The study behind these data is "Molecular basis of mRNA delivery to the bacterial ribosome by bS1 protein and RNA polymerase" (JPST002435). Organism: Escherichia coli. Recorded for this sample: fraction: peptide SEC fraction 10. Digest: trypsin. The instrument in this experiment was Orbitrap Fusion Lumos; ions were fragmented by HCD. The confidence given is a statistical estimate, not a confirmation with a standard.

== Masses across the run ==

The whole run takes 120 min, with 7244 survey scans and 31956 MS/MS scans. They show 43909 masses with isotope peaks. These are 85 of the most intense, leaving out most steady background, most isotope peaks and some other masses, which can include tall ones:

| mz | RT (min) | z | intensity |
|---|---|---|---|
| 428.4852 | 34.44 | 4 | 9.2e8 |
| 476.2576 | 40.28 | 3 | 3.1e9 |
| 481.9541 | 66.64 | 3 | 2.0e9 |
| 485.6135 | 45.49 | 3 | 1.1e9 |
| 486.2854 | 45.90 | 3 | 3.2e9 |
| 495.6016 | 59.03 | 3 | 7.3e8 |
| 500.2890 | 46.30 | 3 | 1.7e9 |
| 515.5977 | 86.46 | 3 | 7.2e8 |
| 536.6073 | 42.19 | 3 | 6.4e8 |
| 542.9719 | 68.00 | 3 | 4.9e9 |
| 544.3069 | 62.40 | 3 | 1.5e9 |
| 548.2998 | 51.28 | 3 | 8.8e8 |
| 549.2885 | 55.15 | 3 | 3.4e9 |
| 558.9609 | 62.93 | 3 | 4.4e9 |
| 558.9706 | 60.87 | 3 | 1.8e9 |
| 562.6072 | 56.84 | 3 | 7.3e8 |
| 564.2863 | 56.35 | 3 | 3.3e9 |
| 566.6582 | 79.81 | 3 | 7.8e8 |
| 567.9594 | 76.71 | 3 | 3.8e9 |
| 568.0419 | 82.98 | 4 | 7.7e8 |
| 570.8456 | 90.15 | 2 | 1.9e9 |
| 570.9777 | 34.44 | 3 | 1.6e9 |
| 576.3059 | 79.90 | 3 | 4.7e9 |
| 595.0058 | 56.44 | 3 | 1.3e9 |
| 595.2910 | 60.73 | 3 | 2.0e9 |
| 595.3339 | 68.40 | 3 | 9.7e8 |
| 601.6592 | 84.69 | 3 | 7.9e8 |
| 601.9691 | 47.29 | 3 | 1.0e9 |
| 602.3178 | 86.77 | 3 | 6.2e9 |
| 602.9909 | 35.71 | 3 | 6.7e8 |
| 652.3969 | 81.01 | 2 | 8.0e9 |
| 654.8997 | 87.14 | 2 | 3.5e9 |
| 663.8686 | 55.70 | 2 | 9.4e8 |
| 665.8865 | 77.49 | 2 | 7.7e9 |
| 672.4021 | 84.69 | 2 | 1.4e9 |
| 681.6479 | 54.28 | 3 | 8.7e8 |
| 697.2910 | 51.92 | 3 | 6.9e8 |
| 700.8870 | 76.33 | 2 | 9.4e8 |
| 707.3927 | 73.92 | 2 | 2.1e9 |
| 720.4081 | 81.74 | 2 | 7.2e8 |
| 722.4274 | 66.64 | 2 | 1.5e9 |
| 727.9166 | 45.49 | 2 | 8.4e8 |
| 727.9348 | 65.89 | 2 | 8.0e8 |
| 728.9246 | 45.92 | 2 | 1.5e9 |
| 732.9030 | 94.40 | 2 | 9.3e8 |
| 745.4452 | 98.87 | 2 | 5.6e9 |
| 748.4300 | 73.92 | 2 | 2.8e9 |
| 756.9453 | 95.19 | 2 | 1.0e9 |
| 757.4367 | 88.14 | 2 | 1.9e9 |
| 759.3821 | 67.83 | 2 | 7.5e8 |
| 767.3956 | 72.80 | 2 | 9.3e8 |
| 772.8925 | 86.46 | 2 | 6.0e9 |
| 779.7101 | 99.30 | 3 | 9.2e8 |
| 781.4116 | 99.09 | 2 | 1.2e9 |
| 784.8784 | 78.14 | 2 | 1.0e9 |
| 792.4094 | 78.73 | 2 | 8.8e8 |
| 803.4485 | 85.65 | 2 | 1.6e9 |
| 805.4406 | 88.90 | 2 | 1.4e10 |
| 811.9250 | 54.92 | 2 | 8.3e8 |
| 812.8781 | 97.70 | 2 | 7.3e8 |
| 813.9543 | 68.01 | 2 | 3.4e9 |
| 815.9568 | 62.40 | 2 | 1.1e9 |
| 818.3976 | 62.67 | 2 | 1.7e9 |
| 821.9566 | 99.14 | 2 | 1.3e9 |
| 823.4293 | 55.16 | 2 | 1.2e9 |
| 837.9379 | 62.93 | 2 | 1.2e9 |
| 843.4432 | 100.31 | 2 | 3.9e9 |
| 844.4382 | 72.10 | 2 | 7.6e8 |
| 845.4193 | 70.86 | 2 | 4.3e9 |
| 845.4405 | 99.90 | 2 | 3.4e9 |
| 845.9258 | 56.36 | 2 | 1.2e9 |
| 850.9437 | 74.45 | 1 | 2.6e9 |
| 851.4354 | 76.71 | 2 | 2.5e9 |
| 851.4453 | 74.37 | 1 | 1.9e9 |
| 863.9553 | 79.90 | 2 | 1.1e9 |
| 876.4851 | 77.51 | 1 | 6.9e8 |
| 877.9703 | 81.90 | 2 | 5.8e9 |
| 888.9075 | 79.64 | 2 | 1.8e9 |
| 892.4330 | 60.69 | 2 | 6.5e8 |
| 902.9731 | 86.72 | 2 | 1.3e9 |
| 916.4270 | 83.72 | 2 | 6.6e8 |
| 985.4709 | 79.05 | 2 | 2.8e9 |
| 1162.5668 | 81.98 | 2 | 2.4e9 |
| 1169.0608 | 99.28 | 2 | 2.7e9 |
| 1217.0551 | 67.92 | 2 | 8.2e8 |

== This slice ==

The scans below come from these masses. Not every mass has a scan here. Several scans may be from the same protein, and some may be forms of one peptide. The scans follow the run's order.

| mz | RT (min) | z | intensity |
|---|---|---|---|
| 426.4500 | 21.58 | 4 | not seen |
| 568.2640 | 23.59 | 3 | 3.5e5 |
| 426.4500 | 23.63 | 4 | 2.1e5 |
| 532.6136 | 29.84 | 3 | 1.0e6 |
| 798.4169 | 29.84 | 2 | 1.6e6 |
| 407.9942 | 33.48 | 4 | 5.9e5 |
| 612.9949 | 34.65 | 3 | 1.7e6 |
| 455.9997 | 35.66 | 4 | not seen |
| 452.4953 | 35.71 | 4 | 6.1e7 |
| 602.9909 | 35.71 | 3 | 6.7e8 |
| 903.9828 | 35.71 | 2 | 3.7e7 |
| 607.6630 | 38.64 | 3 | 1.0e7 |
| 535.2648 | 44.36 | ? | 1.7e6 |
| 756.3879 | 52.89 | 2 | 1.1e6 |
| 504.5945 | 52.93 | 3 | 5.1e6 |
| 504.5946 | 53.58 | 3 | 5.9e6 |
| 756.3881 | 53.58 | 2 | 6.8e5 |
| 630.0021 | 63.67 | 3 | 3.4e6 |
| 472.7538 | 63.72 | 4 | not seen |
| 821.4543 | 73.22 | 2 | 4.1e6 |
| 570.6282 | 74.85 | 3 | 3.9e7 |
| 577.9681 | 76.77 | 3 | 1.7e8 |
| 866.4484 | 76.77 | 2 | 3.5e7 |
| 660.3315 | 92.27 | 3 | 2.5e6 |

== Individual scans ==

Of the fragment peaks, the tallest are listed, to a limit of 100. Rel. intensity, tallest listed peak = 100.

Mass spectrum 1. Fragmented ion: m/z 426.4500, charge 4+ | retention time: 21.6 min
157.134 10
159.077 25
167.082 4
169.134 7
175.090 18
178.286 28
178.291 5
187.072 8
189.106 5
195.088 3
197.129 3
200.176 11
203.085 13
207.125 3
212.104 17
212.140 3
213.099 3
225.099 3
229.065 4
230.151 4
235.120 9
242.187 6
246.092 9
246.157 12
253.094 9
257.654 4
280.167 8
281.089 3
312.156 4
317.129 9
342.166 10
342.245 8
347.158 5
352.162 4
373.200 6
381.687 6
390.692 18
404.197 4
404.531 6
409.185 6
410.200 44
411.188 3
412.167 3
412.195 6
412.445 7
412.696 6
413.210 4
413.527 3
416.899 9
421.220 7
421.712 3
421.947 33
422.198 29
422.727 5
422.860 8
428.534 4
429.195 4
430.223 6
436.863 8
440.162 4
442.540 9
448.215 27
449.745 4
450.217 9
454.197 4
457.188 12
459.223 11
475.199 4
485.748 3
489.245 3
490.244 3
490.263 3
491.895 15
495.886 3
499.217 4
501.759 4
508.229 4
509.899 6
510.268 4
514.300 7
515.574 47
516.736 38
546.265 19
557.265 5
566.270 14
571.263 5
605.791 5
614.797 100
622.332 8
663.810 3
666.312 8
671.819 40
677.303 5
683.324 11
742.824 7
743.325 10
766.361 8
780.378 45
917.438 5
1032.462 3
Best hit: GTAMNPVDHPHGGGEGR(+14.02)
Reliability: about even
Other candidates: GTAMNPVDHPHGGGE(+14.02)GR, less likely
The site of the modification is ambiguous.
Protein: Large ribosomal subunit protein uL2 (rplB, P60424)
Fragment assignments, taking the likeliest candidate: b2 = 159.077 | internal PV-CO = 169.134 | internal AM-CO = 175.090 | internal GE = 187.072 | internal HG = 195.088 | internal PV = 197.129 | internal AM = 203.085 | internal HP-CO = 207.125 | b3-H2O = 212.104 | internal DH-CO = 225.099 | internal HP = 235.120 | internal MN = 246.092 | y2 = 246.157 | internal DH = 253.094 | internal PVD = 312.156 | internal AMN = 317.129 | y7^2+ = 342.166 | internal VDH = 352.162 | y8-H2O^2+ = 381.687 | y8^2+ = 390.692 | y12^3+ = 410.200 | y16^4+ = 412.195 | y16^4+ isotope = 412.445 | y16^4+ 2nd isotope = 412.696 | precursor-H2O^4+ = 421.947 | precursor-NH3^4+ = 422.198 | y13^3+ = 448.215 | y9-H2O^2+ = 450.217 | b5-H2O = 457.188 | y9^2+ = 459.223 | b5 = 475.199 | y5 = 489.245 | y14^3+ = 491.895 | y15^3+ = 515.574 | y10^2+ = 516.736 | y6 = 546.265 | y11-H2O^2+ = 557.265 | y11^2+ = 566.270 | y12-H2O^2+ = 605.791 | y12^2+ = 614.797 | y13^2+ = 671.819 | y7 = 683.324 | y8 = 780.378 | y9 = 917.438 | y10 = 1032.462

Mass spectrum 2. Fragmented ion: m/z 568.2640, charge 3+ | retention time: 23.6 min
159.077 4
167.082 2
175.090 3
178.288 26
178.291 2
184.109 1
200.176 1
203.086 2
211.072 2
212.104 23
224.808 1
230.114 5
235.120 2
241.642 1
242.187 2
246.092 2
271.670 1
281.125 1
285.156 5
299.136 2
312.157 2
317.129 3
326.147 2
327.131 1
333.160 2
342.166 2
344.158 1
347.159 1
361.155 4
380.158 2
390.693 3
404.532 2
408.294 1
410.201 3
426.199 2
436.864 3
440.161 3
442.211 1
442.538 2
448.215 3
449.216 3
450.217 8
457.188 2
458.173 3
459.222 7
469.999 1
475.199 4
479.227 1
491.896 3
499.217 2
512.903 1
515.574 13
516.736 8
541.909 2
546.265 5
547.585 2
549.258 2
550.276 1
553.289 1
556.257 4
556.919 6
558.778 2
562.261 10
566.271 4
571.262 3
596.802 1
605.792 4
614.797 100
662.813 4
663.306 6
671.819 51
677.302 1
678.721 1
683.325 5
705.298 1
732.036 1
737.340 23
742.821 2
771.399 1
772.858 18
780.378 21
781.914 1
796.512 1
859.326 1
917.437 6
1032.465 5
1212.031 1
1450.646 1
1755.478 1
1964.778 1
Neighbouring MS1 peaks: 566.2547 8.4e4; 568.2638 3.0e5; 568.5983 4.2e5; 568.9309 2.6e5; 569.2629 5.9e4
Best hit: GTAMNPVDHPHGGGE(+14.02)GR
Reliability: more likely than not
Protein: Large ribosomal subunit protein uL2 (rplB, P60424), if the peptide is right
Fragment assignments: b2 = 159.077 | internal AM-CO = 175.090 | internal AM = 203.086 | b3-H2O = 212.104 | b3 = 230.114 | internal HP = 235.120 | internal MN = 246.092 | internal PVD = 312.157 | internal AMN = 317.129 | y7-H2O^2+ = 333.160 | y7^2+ = 342.166 | b4 = 361.155 | y8^2+ = 390.693 | internal NPVD = 426.199 | internal MNPV = 442.211 | internal PVDH = 449.216 | y9-H2O^2+ = 450.217 | b5-H2O = 457.188 | b5-NH3 = 458.173 | y9^2+ = 459.222 | b5 = 475.199 | y14^3+ = 491.896 | y15^3+ = 515.574 | y10^2+ = 516.736 | y6 = 546.265 | y16^3+ = 549.258 | precursor-H2O^3+ = 562.261 | y11^2+ = 566.271 | y12-H2O^2+ = 605.792 | y12^2+ = 614.797 | y13-H2O^2+ = 662.813 | y13-NH3^2+ = 663.306 | y13^2+ = 671.819 | y7 = 683.325 | y14^2+ = 737.340 | y15^2+ = 772.858 | y8 = 780.378 | y9 = 917.437 | y10 = 1032.465

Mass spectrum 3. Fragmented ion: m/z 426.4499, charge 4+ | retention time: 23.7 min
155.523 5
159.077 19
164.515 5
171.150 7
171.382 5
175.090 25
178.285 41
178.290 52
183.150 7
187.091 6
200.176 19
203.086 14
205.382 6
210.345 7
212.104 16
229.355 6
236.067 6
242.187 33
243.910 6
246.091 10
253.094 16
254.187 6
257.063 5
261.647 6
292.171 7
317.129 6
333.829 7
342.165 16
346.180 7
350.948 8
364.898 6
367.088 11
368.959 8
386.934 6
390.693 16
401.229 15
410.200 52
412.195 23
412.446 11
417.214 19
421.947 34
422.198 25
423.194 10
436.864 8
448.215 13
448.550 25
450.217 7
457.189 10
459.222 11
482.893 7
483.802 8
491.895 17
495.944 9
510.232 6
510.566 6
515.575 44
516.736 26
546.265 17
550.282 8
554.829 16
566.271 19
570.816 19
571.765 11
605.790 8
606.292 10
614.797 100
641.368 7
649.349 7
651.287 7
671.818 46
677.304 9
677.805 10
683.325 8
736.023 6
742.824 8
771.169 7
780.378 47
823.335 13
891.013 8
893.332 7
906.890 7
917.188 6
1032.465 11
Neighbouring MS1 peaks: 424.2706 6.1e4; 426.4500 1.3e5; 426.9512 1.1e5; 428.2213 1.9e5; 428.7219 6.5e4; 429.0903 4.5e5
Best hit: GTAMNPVDHPHGGGE(+14.02)GR
Reliability: more likely than not
Protein: Large ribosomal subunit protein uL2 (rplB, P60424), if the peptide is right
Fragment assignments: b2 = 159.077 | internal AM-CO = 175.090 | internal AM = 203.086 | b3-H2O = 212.104 | internal MN = 246.091 | internal DH = 253.094 | internal AMN = 317.129 | y7^2+ = 342.165 | y15^4+ = 386.934 | y8^2+ = 390.693 | y12^3+ = 410.200 | y16^4+ = 412.195 | y16^4+ isotope = 412.446 | precursor-H2O^4+ = 421.947 | precursor-NH3^4+ = 422.198 | y13^3+ = 448.215 | y9-H2O^2+ = 450.217 | b5-H2O = 457.189 | y9^2+ = 459.222 | y14^3+ = 491.895 | b16^3+ = 510.232 | b16^3+ isotope = 510.566 | y15^3+ = 515.575 | y10^2+ = 516.736 | y6 = 546.265 | y11^2+ = 566.271 | y12-H2O^2+ = 605.790 | y12-H2O^2+ isotope = 606.292 | y12^2+ = 614.797 | y13^2+ = 671.818 | y7 = 683.325 | y8 = 780.378 | y10 = 1032.465

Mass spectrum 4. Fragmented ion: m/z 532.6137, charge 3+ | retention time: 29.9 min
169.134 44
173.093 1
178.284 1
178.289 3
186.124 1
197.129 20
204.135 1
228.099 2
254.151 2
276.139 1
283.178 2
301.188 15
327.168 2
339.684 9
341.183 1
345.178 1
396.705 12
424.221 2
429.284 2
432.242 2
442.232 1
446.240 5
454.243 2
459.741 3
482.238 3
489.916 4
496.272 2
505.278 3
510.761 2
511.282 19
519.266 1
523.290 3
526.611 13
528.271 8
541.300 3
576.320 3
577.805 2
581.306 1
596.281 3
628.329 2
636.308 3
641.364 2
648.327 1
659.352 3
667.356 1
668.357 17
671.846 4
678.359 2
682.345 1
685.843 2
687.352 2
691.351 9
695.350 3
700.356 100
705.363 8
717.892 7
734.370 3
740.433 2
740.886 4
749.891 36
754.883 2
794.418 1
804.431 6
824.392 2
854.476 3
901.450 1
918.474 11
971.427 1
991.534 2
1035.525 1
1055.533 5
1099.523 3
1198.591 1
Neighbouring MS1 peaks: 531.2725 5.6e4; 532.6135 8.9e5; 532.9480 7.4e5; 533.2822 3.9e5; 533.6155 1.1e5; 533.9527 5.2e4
Best hit: PVGSTVHNVEM(+15.99)KPGK
Reliability: almost certain
Protein: Large ribosomal subunit protein uL2 (rplB, P60424)
Fragment assignments: a2 = 169.134 | y2-H2O = 186.124 | b2 = 197.129 | y2 = 204.135 | b3 = 254.151 | internal M(+15.99)K = 276.139 | y3-H2O = 283.178 | y3 = 301.188 | b7^2+ = 339.684 | b4 = 341.183 | internal VGST = 345.178 | b8^2+ = 396.705 | b5-H2O = 424.221 | y4 = 429.284 | b5 = 442.232 | b9^2+ = 446.240 | y8^2+ = 459.741 | y9-CH4SO^2+ = 496.272 | b10^2+ = 510.761 | precursor-CH4SO^3+ = 511.282 | y9-H2O^2+ = 519.266 | b6-H2O = 523.290 | precursor-H2O^3+ = 526.611 | y9^2+ = 528.271 | b6 = 541.300 | y5 = 576.320 | y10^2+ = 577.805 | y11^2+ = 628.329 | y6-CH4SO = 641.364 | b12^2+ = 648.327 | y13-CH4SO^2+ = 668.357 | y12^2+ = 671.846 | b7 = 678.359 | y6-H2O = 687.352 | y13-H2O^2+ = 691.351 | y13^2+ = 700.356 | y6 = 705.363 | y14-CH4SO^2+ = 717.892 | y7-CH4SO = 740.433 | y14-H2O^2+ = 740.886 | y14^2+ = 749.891 | y7 = 804.431 | y8-CH4SO = 854.476 | y8-NH3 = 901.450 | y8 = 918.474 | y9-CH4SO = 991.534 | y9 = 1055.533

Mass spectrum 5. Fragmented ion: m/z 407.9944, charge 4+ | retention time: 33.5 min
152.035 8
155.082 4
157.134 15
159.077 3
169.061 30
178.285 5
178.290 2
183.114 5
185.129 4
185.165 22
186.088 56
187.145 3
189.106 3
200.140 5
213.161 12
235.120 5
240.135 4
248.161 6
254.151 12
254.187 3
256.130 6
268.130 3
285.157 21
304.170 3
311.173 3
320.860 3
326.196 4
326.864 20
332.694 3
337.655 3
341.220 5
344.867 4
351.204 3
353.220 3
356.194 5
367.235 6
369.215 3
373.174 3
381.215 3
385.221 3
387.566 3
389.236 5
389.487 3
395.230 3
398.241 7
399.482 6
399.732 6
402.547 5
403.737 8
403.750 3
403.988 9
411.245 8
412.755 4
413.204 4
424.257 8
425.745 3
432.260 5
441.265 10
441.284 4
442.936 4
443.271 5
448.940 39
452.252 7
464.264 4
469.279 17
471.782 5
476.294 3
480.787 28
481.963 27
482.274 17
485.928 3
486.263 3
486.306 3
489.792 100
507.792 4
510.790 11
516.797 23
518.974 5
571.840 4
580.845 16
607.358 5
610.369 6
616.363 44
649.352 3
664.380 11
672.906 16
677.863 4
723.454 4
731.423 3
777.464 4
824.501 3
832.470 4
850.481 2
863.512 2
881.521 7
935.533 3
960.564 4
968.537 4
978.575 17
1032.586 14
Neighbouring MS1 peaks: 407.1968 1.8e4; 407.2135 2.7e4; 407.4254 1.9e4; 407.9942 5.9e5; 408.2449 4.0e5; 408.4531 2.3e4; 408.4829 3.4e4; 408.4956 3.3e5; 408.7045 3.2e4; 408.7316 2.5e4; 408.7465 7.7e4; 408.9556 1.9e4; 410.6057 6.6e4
Best hit: none found

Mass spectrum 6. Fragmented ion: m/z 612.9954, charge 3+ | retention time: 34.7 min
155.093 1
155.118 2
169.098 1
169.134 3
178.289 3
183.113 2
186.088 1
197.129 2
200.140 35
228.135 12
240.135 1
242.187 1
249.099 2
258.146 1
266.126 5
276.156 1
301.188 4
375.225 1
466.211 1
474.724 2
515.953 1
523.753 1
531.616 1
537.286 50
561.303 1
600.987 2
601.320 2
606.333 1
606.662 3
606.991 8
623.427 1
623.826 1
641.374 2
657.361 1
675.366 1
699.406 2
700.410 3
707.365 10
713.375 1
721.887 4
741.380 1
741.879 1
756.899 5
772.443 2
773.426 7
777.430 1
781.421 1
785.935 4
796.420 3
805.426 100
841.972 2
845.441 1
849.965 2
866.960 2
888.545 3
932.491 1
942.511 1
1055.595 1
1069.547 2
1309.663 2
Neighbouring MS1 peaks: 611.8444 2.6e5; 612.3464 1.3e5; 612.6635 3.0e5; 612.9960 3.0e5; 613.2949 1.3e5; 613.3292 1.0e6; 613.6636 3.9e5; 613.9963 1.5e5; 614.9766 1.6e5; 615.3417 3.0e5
Best hit: NIPVGSTVHNVE(+14.02)M(+15.99)KPGK
Reliability: less likely
Other candidates: NIPVGSTVHNVEM(+15.99)K(+14.02)PGK, less likely
The site of the modification is ambiguous.
Protein: Large ribosomal subunit protein uL2 (rplB, P60424), if the peptide is right
Fragment assignments, taking the likeliest candidate: internal PV-CO = 169.134 | internal PV = 197.129 | a2 = 200.140 | b2 = 228.135 | y3 = 301.188 | y15^3+ = 537.286 | precursor-H2O^3+ = 606.991 | y13-CH4SO^2+ = 675.366 | y13^2+ = 707.365 | y14^2+ = 756.899 | y15-CH4SO^2+ = 773.426 | y15-H2O^2+ = 796.420 | y15^2+ = 805.426 | y8 = 932.491 | y9 = 1069.547

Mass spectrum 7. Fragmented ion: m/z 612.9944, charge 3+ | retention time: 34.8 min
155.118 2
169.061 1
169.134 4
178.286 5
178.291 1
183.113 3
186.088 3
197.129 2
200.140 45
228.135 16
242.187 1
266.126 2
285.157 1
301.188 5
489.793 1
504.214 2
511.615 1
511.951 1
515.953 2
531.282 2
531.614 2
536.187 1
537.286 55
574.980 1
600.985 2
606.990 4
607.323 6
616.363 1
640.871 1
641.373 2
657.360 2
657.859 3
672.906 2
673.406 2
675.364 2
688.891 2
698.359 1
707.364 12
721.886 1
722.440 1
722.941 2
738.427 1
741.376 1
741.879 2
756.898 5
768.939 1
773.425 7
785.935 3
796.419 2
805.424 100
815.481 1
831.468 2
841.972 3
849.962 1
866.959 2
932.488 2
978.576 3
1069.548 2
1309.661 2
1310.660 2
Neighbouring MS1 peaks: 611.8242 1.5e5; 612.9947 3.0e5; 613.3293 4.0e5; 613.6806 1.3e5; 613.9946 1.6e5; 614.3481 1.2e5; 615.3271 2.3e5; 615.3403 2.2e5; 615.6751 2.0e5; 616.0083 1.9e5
Best hit: NIPVGSTVHNVE(+14.02)M(+15.99)KPGK
Reliability: less likely
Other candidates: NIPVGSTVHNVEM(+15.99)K(+14.02)PGK, less likely
The site of the modification is ambiguous.
Protein: Large ribosomal subunit protein uL2 (rplB, P60424), if the peptide is right
Fragment assignments, taking the likeliest candidate: internal PV-CO = 169.134 | internal PV = 197.129 | a2 = 200.140 | b2 = 228.135 | y3 = 301.188 | internal NVE(+14.02)M(+15.99) = 504.214 | y15^3+ = 537.286 | y16^3+ = 574.980 | precursor-H2O^3+ = 606.990 | precursor-NH3^3+ = 607.323 | y13-CH4SO^2+ = 675.364 | y13-H2O^2+ = 698.359 | y13^2+ = 707.364 | y14^2+ = 756.898 | y15-CH4SO^2+ = 773.425 | y15-H2O^2+ = 796.419 | y15^2+ = 805.424 | y8 = 932.488 | y9 = 1069.548

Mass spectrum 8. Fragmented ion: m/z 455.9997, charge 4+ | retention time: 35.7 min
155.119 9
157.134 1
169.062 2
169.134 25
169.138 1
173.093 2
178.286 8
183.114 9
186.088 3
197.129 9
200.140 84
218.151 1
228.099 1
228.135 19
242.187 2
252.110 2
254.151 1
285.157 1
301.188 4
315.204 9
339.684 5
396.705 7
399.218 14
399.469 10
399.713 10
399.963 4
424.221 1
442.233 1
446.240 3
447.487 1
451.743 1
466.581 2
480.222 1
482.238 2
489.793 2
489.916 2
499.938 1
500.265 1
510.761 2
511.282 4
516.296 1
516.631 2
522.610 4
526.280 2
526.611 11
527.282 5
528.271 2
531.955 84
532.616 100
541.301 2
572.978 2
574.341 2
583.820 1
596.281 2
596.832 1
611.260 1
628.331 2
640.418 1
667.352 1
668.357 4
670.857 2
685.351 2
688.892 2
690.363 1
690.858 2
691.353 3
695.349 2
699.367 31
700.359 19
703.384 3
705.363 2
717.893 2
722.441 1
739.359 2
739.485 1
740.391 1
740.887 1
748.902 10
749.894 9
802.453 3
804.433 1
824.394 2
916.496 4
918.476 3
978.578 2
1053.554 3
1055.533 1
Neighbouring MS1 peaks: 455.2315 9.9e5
Best hit: NIPVGSTVHNVEMK(+14.02)PGK
Reliability: less likely
Other candidates: NIPVGSTVHNVEMKPGK(+14.02), less likely; NIPVGSTVHNVE(+14.02)MKPGK, less likely
The site of the modification is ambiguous.
Protein: Large ribosomal subunit protein uL2 (rplB, P60424), if the peptide is right
Fragment assignments, taking the likeliest candidate: internal PV-CO = 169.134 | internal PV = 197.129 | a2 = 200.140 | b2 = 228.135 | internal HN = 252.110 | internal PVG = 254.151 | y3 = 301.188 | y15^4+ = 399.218 | y15^4+ isotope = 399.469 | internal PVGST = 442.233 | precursor-NH3^4+ = 451.743 | y13^3+ = 466.581 | internal HNVE = 480.222 | y9^2+ = 527.282 | y15^3+ = 531.955 | internal PVGSTV = 541.301 | y5 = 574.341 | y12^2+ = 670.857 | y13-H2O^2+ = 690.363 | y13-NH3^2+ = 690.858 | y13-NH3^2+ isotope = 691.353 | y13^2+ = 699.367 | y6 = 703.384 | y14-NH3^2+ = 740.391 | y14-NH3^2+ isotope = 740.887 | y14^2+ = 748.902 | y7 = 802.453 | y8 = 916.496 | y9 = 1053.554

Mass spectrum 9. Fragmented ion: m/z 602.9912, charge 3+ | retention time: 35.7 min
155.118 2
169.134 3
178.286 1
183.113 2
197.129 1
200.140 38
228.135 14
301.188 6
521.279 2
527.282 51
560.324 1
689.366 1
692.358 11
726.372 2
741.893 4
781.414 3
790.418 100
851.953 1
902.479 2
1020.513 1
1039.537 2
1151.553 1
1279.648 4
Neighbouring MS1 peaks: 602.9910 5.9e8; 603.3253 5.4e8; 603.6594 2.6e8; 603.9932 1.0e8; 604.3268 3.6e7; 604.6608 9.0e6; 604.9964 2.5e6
Best hit: NIPVGSTVHNVEMKPGK
Reliability: almost certain
Protein: Large ribosomal subunit protein uL2 (rplB, P60424)
Fragment assignments: internal PV-CO = 169.134 | internal PV = 197.129 | a2 = 200.140 | b2 = 228.135 | y3 = 301.188 | y15^3+ = 527.282 | y5 = 560.324 | y6 = 689.366 | y13^2+ = 692.358 | y14^2+ = 741.893 | y15-H2O^2+ = 781.414 | y15^2+ = 790.418 | y8 = 902.479 | y9 = 1039.537

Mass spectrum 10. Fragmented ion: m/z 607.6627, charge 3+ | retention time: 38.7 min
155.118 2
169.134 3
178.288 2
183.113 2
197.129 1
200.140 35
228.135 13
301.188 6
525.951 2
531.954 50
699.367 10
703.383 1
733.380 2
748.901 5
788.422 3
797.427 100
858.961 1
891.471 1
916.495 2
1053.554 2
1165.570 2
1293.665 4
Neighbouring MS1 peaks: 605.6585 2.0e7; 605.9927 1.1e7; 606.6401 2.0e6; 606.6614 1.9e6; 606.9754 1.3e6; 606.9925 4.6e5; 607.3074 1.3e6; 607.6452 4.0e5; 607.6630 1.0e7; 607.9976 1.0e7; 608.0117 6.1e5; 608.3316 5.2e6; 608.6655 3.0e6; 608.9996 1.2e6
Best hit: NIPVGSTVHNVE(+14.02)MKPGK
Reliability: less likely
Other candidates: NIPVGSTVHNVEMK(+14.02)PGK, less likely
The site of the modification is ambiguous.
Protein: Large ribosomal subunit protein uL2 (rplB, P60424), if the peptide is right
Fragment assignments, taking the likeliest candidate: internal PV-CO = 169.134 | internal PV = 197.129 | a2 = 200.140 | b2 = 228.135 | y3 = 301.188 | y15^3+ = 531.954 | y13^2+ = 699.367 | y6 = 703.383 | y14^2+ = 748.901 | y15-H2O^2+ = 788.422 | y15^2+ = 797.427 | y8 = 916.495 | y9 = 1053.554

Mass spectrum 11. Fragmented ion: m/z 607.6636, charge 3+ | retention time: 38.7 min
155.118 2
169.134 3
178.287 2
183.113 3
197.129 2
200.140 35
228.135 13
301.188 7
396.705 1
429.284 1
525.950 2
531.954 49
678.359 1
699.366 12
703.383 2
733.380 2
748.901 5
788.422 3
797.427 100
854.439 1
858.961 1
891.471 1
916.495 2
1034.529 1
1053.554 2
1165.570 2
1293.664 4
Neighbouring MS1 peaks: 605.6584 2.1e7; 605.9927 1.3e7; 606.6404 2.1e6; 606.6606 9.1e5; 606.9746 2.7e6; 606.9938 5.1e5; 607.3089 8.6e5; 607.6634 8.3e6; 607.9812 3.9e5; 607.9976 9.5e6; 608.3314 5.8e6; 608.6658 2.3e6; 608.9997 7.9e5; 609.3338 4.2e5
Relative to scan 9, the neutral mass is about 14.02 Da heavier. The peaks in common include that scan's b2 and y3. Shifted by that mass, divided by the ion's charge: that scan's y6 to 703.383, y8 to 916.495, y9 to 1053.554, y13^2+ to 699.366, y14^2+ to 748.901.
Best hit: NIPVGSTVHNVE(+14.02)MKPGK
Reliability: highly likely
Protein: Large ribosomal subunit protein uL2 (rplB, P60424)
Fragment assignments: internal PV-CO = 169.134 | internal PV = 197.129 | a2 = 200.140 | b2 = 228.135 | y3 = 301.188 | y4 = 429.284 | y15^3+ = 531.954 | y13^2+ = 699.366 | y6 = 703.383 | y14^2+ = 748.901 | y15-H2O^2+ = 788.422 | y15^2+ = 797.427 | y8 = 916.495 | y9 = 1053.554

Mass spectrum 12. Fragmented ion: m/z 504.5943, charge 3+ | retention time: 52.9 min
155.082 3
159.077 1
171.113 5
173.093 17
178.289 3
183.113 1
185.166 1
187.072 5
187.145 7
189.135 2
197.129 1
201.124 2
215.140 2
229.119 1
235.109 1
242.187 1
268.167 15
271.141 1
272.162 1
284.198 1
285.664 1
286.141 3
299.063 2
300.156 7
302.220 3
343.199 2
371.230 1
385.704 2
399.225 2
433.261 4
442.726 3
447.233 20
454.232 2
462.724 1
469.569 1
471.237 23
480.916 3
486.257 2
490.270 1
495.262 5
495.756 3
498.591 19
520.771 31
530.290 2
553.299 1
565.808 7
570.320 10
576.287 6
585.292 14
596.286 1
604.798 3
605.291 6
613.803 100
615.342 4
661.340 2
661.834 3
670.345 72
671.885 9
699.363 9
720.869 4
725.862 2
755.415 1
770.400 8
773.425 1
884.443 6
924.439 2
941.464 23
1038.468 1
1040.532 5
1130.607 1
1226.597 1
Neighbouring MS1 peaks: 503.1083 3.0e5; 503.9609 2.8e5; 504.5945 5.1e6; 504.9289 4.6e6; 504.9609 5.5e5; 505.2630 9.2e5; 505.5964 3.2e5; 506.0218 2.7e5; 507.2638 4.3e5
Best hit: ATLGEVGNAEHMLR(+14.02)
Reliability: highly likely
Protein: Large ribosomal subunit protein uL2 (rplB, P60424)
Fragment assignments: b2-H2O = 155.082 | internal GE-CO = 159.077 | internal LG = 171.113 | b2 = 173.093 | internal GE = 187.072 | internal TL-CO = 187.145 | y1 = 189.135 | internal TL-H2O = 197.129 | internal EV-CO = 201.124 | internal TL = 215.140 | internal EV = 229.119 | b3-H2O = 268.167 | internal VGN = 271.141 | internal TLG = 272.162 | y4^2+ = 285.664 | internal GEV = 286.141 | internal LGE = 300.156 | y2 = 302.220 | b4 = 343.199 | y6^2+ = 385.704 | internal LGEV = 399.225 | y3 = 433.261 | y7^2+ = 442.726 | y12^3+ = 447.233 | b5-H2O = 454.232 | y8-NH3^2+ = 462.724 | y8^2+ = 471.237 | y13^3+ = 480.916 | precursor-H2O^3+ = 498.591 | y9^2+ = 520.771 | b6-H2O = 553.299 | y4 = 570.320 | y10-H2O^2+ = 576.287 | y10^2+ = 585.292 | y11-H2O^2+ = 604.798 | y11-NH3^2+ = 605.291 | y11^2+ = 613.803 | y12-H2O^2+ = 661.340 | y12-NH3^2+ = 661.834 | y12^2+ = 670.345 | y5 = 699.363 | y13^2+ = 720.869 | y6 = 770.400 | y7 = 884.443 | b10-H2O = 924.439 | y8 = 941.464 | y9 = 1040.532 | y11 = 1226.597

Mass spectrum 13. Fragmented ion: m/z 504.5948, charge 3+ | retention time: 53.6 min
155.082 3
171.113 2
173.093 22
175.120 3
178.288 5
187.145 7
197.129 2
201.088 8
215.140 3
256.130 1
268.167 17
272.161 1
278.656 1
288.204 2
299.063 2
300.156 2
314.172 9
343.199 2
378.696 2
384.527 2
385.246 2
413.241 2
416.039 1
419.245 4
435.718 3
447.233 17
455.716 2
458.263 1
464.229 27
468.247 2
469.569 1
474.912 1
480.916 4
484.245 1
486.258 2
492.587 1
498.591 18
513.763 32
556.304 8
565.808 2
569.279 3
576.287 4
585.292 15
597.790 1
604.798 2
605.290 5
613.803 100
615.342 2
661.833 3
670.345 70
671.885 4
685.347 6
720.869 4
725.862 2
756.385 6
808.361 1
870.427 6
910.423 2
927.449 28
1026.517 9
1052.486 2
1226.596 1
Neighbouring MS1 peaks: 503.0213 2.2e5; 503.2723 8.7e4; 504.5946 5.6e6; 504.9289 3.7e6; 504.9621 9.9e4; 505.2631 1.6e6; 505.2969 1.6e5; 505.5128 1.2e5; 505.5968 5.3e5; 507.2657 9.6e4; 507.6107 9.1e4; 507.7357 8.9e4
Same precursor as scan 12. A modification may sit on another residue here, which would move the fragments between the two sites. Shared peaks include scan 12's b4, y10^2+, y11, y11^2+, y12^2+, y12^3+, y13^2+ and y13^3+.
Best hit: ATLGE(+14.02)VGNAEHMLR
Reliability: highly likely
Protein: Large ribosomal subunit protein uL2 (rplB, P60424)
Fragment assignments: b2-H2O = 155.082 | internal LG = 171.113 | b2 = 173.093 | y1 = 175.120 | internal TL-CO = 187.145 | internal TL-H2O = 197.129 | internal GE(+14.02) = 201.088 | internal TL = 215.140 | b3-H2O = 268.167 | internal TLG = 272.161 | y4^2+ = 278.656 | y2 = 288.204 | internal GE(+14.02)V = 300.156 | internal LGE(+14.02) = 314.172 | b4 = 343.199 | y6^2+ = 378.696 | internal LGE(+14.02)V = 413.241 | y3 = 419.245 | y7^2+ = 435.718 | y12^3+ = 447.233 | y8-NH3^2+ = 455.716 | a5 = 458.263 | y8^2+ = 464.229 | b5-H2O = 468.247 | y13^3+ = 480.916 | b5 = 486.258 | precursor-H2O^3+ = 498.591 | y9^2+ = 513.763 | y4 = 556.304 | y10-H2O^2+ = 576.287 | y10^2+ = 585.292 | y11-H2O^2+ = 604.798 | y11-NH3^2+ = 605.290 | y11^2+ = 613.803 | y12-NH3^2+ = 661.833 | y12^2+ = 670.345 | y5 = 685.347 | y13^2+ = 720.869 | b8 = 756.385 | y7 = 870.427 | y8-NH3 = 910.423 | y8 = 927.449 | y9 = 1026.517 | y11 = 1226.596

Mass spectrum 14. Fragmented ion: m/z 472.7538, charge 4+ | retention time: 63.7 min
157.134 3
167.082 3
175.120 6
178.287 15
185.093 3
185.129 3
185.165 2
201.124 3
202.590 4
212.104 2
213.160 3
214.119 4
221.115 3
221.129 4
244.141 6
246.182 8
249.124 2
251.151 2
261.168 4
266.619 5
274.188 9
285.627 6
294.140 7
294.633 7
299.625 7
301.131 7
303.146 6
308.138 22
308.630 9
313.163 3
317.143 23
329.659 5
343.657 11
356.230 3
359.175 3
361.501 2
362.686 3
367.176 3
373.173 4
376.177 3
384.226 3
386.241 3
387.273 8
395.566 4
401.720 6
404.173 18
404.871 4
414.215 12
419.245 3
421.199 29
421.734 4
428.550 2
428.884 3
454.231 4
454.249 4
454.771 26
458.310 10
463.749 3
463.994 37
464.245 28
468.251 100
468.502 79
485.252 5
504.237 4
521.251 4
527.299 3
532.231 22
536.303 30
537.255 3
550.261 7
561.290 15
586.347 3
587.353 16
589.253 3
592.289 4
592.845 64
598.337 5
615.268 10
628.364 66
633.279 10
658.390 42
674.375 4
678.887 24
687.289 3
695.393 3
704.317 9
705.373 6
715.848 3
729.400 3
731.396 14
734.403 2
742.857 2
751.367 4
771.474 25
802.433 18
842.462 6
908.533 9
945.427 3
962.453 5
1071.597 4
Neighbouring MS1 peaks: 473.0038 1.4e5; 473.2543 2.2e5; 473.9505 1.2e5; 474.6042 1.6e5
Best hit: RSC(+57.02)QTALYHIAEALVR
Reliability: almost certain
Protein: Isoleucine--tRNA ligase (ileS, Q8XA49)
Fragment assignments: internal AL-CO = 157.134 | y1 = 175.120 | internal AL = 185.129 | internal LV-CO = 185.165 | b3^2+ = 202.590 | internal LV = 213.160 | b2 = 244.141 | internal HI = 251.151 | b4^2+ = 266.619 | y2 = 274.188 | internal YH = 301.131 | b5-H2O^2+ = 308.138 | b5-NH3^2+ = 308.630 | b5^2+ = 317.143 | b6-H2O^2+ = 343.657 | a3 = 376.177 | y7^2+ = 386.241 | y3 = 387.273 | y10^3+ = 395.566 | b3 = 404.173 | internal LYH = 414.215 | y11^3+ = 419.245 | y8^2+ = 454.771 | y4 = 458.310 | precursor-H2O^4+ = 468.251 | precursor-NH3^4+ = 468.502 | internal ALYH = 485.252 | a4 = 504.237 | y9-H2O^2+ = 527.299 | b4 = 532.231 | y9^2+ = 536.303 | b9-H2O^2+ = 550.261 | y5 = 587.353 | y10^2+ = 592.845 | b5-H2O = 615.268 | y11^2+ = 628.364 | b5 = 633.279 | y6 = 658.390 | y12^2+ = 678.887 | b6-NH3 = 687.289 | b6 = 704.317 | b12^2+ = 715.848 | y13-NH3^2+ = 734.403 | b13-NH3^2+ = 742.857 | b13^2+ = 751.367 | y7 = 771.474 | y8 = 908.533 | b8-H2O = 962.453 | y9 = 1071.597

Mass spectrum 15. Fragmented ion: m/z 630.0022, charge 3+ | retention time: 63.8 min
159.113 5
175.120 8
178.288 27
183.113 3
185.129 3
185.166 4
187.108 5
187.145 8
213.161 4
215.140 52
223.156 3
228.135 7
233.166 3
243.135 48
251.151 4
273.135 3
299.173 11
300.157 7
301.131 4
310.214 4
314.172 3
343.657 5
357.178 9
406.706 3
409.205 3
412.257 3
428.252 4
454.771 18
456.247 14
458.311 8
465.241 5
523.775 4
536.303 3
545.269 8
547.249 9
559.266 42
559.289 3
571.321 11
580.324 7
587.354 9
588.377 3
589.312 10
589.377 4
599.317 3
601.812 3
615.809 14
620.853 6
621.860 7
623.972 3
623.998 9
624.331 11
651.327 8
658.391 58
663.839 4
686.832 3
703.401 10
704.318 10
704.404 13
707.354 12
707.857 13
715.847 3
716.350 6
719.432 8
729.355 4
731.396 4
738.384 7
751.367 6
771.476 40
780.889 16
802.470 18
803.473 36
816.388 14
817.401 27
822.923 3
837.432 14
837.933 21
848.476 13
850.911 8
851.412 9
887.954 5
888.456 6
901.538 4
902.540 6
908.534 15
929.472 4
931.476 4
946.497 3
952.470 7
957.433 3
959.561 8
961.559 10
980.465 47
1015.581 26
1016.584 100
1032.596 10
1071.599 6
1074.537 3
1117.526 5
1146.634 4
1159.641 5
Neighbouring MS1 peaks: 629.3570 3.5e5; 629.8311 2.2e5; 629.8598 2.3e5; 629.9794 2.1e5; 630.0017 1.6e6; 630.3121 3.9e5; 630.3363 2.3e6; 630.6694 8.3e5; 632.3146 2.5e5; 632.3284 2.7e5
Same neutral mass as scan 14, at another charge and at about the same time. Recurring here: scan 14's y4, y5, y6, y7, y8, y8^2+, y9 and y9^2+.
Best hit: RSC(+57.02)QTALYHIAEALVR
Reliability: almost certain
Protein: Isoleucine--tRNA ligase (ileS, Q8XA49)
Fragment assignments: y1 = 175.120 | internal IAE = 314.172 | b6-H2O^2+ = 343.657 | b7^2+ = 409.205 | y8^2+ = 454.771 | y4 = 458.311 | y9^2+ = 536.303 | b9^2+ = 559.266 | y5 = 587.354 | b10^2+ = 615.809 | precursor-H2O^3+ = 623.998 | precursor-NH3^3+ = 624.331 | b11^2+ = 651.327 | y6 = 658.391 | b6 = 704.318 | b12^2+ = 715.847 | b13^2+ = 751.367 | y7 = 771.476 | b7 = 817.401 | y8 = 908.534 | a8 = 952.470 | b8 = 980.465 | y9 = 1071.599 | b9 = 1117.526

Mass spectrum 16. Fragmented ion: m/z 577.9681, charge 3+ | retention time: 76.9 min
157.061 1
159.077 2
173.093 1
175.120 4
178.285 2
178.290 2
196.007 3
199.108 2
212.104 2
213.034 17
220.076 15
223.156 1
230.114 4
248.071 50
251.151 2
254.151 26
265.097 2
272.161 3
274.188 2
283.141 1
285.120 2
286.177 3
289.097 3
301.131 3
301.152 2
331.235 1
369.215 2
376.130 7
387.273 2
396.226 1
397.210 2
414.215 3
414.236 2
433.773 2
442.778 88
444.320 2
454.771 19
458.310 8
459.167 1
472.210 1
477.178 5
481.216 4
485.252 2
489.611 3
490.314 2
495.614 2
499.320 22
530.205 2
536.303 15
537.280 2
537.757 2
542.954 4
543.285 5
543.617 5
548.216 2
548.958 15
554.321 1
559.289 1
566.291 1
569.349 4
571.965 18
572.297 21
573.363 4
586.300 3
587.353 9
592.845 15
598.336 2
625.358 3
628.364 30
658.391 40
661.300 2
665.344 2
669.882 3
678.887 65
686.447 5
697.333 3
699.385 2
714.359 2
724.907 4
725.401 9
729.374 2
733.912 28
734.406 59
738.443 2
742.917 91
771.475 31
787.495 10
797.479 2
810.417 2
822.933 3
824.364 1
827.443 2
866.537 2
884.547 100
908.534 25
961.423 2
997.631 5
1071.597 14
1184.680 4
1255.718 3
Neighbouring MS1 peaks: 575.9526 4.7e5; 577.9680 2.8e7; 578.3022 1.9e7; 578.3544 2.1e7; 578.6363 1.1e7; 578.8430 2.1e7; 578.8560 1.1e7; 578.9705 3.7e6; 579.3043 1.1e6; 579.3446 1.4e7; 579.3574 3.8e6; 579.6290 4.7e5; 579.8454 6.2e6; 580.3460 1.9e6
Against scan 15, this peptide measures about 156.10 Da lighter. The peaks in common include scan 15's y4, y5, y6, y7, y8, y8^2+, y9 and y9^2+. Moved by the same mass, divided by the ion's charge: that scan's b6 to 548.216 (b5 here), b7 to 661.300 (b6 here), b8 to 824.364 (b7 here), b9 to 961.423 (b8 here), b9^2+ to 481.216 (b8^2+ here).
Best hit: SC(+57.02)QTALYHIAEALVR
Reliability: almost certain
Protein: Isoleucine--tRNA ligase (ileS, Q8XA49)
Fragment assignments: internal TA = 173.093 | y1 = 175.120 | internal QT-H2O = 212.104 | a2 = 220.076 | internal HI-CO = 223.156 | internal QT = 230.114 | b2 = 248.071 | internal HI = 251.151 | y2 = 274.188 | internal QTA-H2O = 283.141 | internal TAL = 286.177 | internal C(+57.02)Q = 289.097 | internal YH = 301.131 | internal QTA = 301.152 | b3 = 376.130 | y3 = 387.273 | internal LYH = 414.215 | internal QTAL = 414.236 | y8^2+ = 454.771 | y4 = 458.310 | b4-H2O = 459.167 | b8-H2O^2+ = 472.210 | b4 = 477.178 | b8^2+ = 481.216 | internal ALYH = 485.252 | y13^3+ = 495.614 | b5-H2O = 530.205 | y9^2+ = 536.303 | b9^2+ = 537.757 | b5 = 548.216 | y14^3+ = 548.958 | precursor-H2O^3+ = 571.965 | precursor-NH3^3+ = 572.297 | y5 = 587.353 | y10^2+ = 592.845 | y11^2+ = 628.364 | y6 = 658.391 | b6 = 661.300 | y12-H2O^2+ = 669.882 | y12^2+ = 678.887 | y13-H2O^2+ = 733.912 | y13-NH3^2+ = 734.406 | y13^2+ = 742.917 | y7 = 771.475 | y14^2+ = 822.933 | b7 = 824.364 | y8 = 908.534 | b8 = 961.423 | y9 = 1071.597 | y10 = 1184.680 | y11 = 1255.718

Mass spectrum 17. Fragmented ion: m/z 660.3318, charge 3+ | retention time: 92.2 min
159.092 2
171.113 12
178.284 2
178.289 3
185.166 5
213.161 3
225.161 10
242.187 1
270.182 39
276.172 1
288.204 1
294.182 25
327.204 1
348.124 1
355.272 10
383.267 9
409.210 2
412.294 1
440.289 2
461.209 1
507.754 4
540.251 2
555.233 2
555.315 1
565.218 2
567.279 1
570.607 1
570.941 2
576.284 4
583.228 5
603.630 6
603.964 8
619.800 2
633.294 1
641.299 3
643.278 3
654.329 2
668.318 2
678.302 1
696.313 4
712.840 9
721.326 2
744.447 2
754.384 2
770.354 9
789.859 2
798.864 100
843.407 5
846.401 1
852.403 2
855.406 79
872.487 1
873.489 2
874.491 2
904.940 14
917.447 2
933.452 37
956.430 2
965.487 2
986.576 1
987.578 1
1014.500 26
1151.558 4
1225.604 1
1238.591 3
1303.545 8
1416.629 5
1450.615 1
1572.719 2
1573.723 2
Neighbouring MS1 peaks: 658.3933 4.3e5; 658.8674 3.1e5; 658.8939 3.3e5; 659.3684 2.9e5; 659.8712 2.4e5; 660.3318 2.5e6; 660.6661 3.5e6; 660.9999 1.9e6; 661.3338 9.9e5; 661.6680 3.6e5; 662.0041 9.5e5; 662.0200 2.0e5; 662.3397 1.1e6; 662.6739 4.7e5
Best hit: LGVLGDWSHPYLTMDFK
Reliability: almost certain
Protein: Isoleucine--tRNA ligase (ileS, Q8XA49)
Fragment assignments: imm. W = 159.092 | b2 = 171.113 | internal VL-CO = 185.166 | internal VL = 213.161 | a3 = 242.187 | b3 = 270.182 | y2-H2O = 276.172 | y2 = 294.182 | internal GVLG = 327.204 | internal TMD = 348.124 | a4 = 355.272 | b4 = 383.267 | y3 = 409.210 | a5 = 412.294 | b5 = 440.289 | internal LTMD = 461.209 | y8^2+ = 507.754 | y4 = 540.251 | b6 = 555.315 | y9-H2O^2+ = 567.279 | y14^3+ = 570.607 | y14^3+ isotope = 570.941 | y9^2+ = 576.284 | y15^3+ = 603.630 | y15^3+ isotope = 603.964 | y10^2+ = 619.800 | y5 = 641.299 | precursor-H2O^3+ = 654.329 | y11^2+ = 712.840 | internal PYLTMD = 721.326 | y6 = 754.384 | y12^2+ = 770.354 | y13-H2O^2+ = 789.859 | y13^2+ = 798.864 | b15^2+ = 843.407 | y14-H2O^2+ = 846.401 | y14^2+ = 855.406 | y15^2+ = 904.940 | y7 = 917.447 | y16^2+ = 933.452 | b9 = 965.487 | y8 = 1014.500 | y9 = 1151.558 | b11 = 1225.604 | y10 = 1238.591

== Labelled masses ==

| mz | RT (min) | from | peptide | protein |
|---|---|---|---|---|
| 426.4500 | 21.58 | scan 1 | GTAMNPVDHPHGGGEGR(+14.02) (site uncertain) | rplB |
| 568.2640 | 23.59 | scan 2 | GTAMNPVDHPHGGGE(+14.02)GR (uncertain) | rplB, if the peptide is right |
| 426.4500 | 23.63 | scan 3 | GTAMNPVDHPHGGGE(+14.02)GR (uncertain) | rplB, if the peptide is right |
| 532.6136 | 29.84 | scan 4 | PVGSTVHNVEM(+15.99)KPGK | rplB |
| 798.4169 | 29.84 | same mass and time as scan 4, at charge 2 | PVGSTVHNVEM(+15.99)KPGK | rplB |
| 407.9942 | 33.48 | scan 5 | unknown | - |
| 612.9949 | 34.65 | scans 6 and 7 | NIPVGSTVHNVE(+14.02)M(+15.99)KPGK (only a guess) | rplB, if the peptide is right |
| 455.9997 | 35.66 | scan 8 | NIPVGSTVHNVEMK(+14.02)PGK (only a guess) | rplB, if the peptide is right |
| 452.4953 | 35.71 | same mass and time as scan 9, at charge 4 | NIPVGSTVHNVEMKPGK | rplB |
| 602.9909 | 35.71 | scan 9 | NIPVGSTVHNVEMKPGK | rplB |
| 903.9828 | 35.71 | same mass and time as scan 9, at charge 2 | NIPVGSTVHNVEMKPGK | rplB |
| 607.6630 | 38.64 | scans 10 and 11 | NIPVGSTVHNVE(+14.02)MKPGK | rplB |
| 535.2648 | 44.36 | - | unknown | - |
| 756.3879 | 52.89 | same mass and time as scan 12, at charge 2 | ATLGEVGNAEHMLR(+14.02) | rplB |
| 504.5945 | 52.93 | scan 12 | ATLGEVGNAEHMLR(+14.02) | rplB |
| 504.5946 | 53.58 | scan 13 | ATLGE(+14.02)VGNAEHMLR | rplB |
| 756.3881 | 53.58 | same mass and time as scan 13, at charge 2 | ATLGE(+14.02)VGNAEHMLR | rplB |
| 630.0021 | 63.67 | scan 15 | RSC(+57.02)QTALYHIAEALVR | ileS |
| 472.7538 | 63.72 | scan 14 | RSC(+57.02)QTALYHIAEALVR | ileS |
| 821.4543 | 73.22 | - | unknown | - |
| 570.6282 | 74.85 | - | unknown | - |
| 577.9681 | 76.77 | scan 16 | SC(+57.02)QTALYHIAEALVR | ileS |
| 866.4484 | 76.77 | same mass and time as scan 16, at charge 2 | SC(+57.02)QTALYHIAEALVR | ileS |
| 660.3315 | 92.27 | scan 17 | LGVLGDWSHPYLTMDFK | ileS |

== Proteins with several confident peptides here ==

- Scans 1, 4, 9, 11, 12 and 13: 4 peptides of Large ribosomal subunit protein uL2 (rplB, P60424). These scans cover residues 134-150, 190-203 and 222-238 of its 273 residues. Scans 2, 3, 6, 7, 8 and 10 may belong here too.
- Scans 14, 15, 16 and 17: 3 peptides of Isoleucine--tRNA ligase (ileS, Q8XA49). These scans cover residues 144-160 and 746-761 of its 938 residues.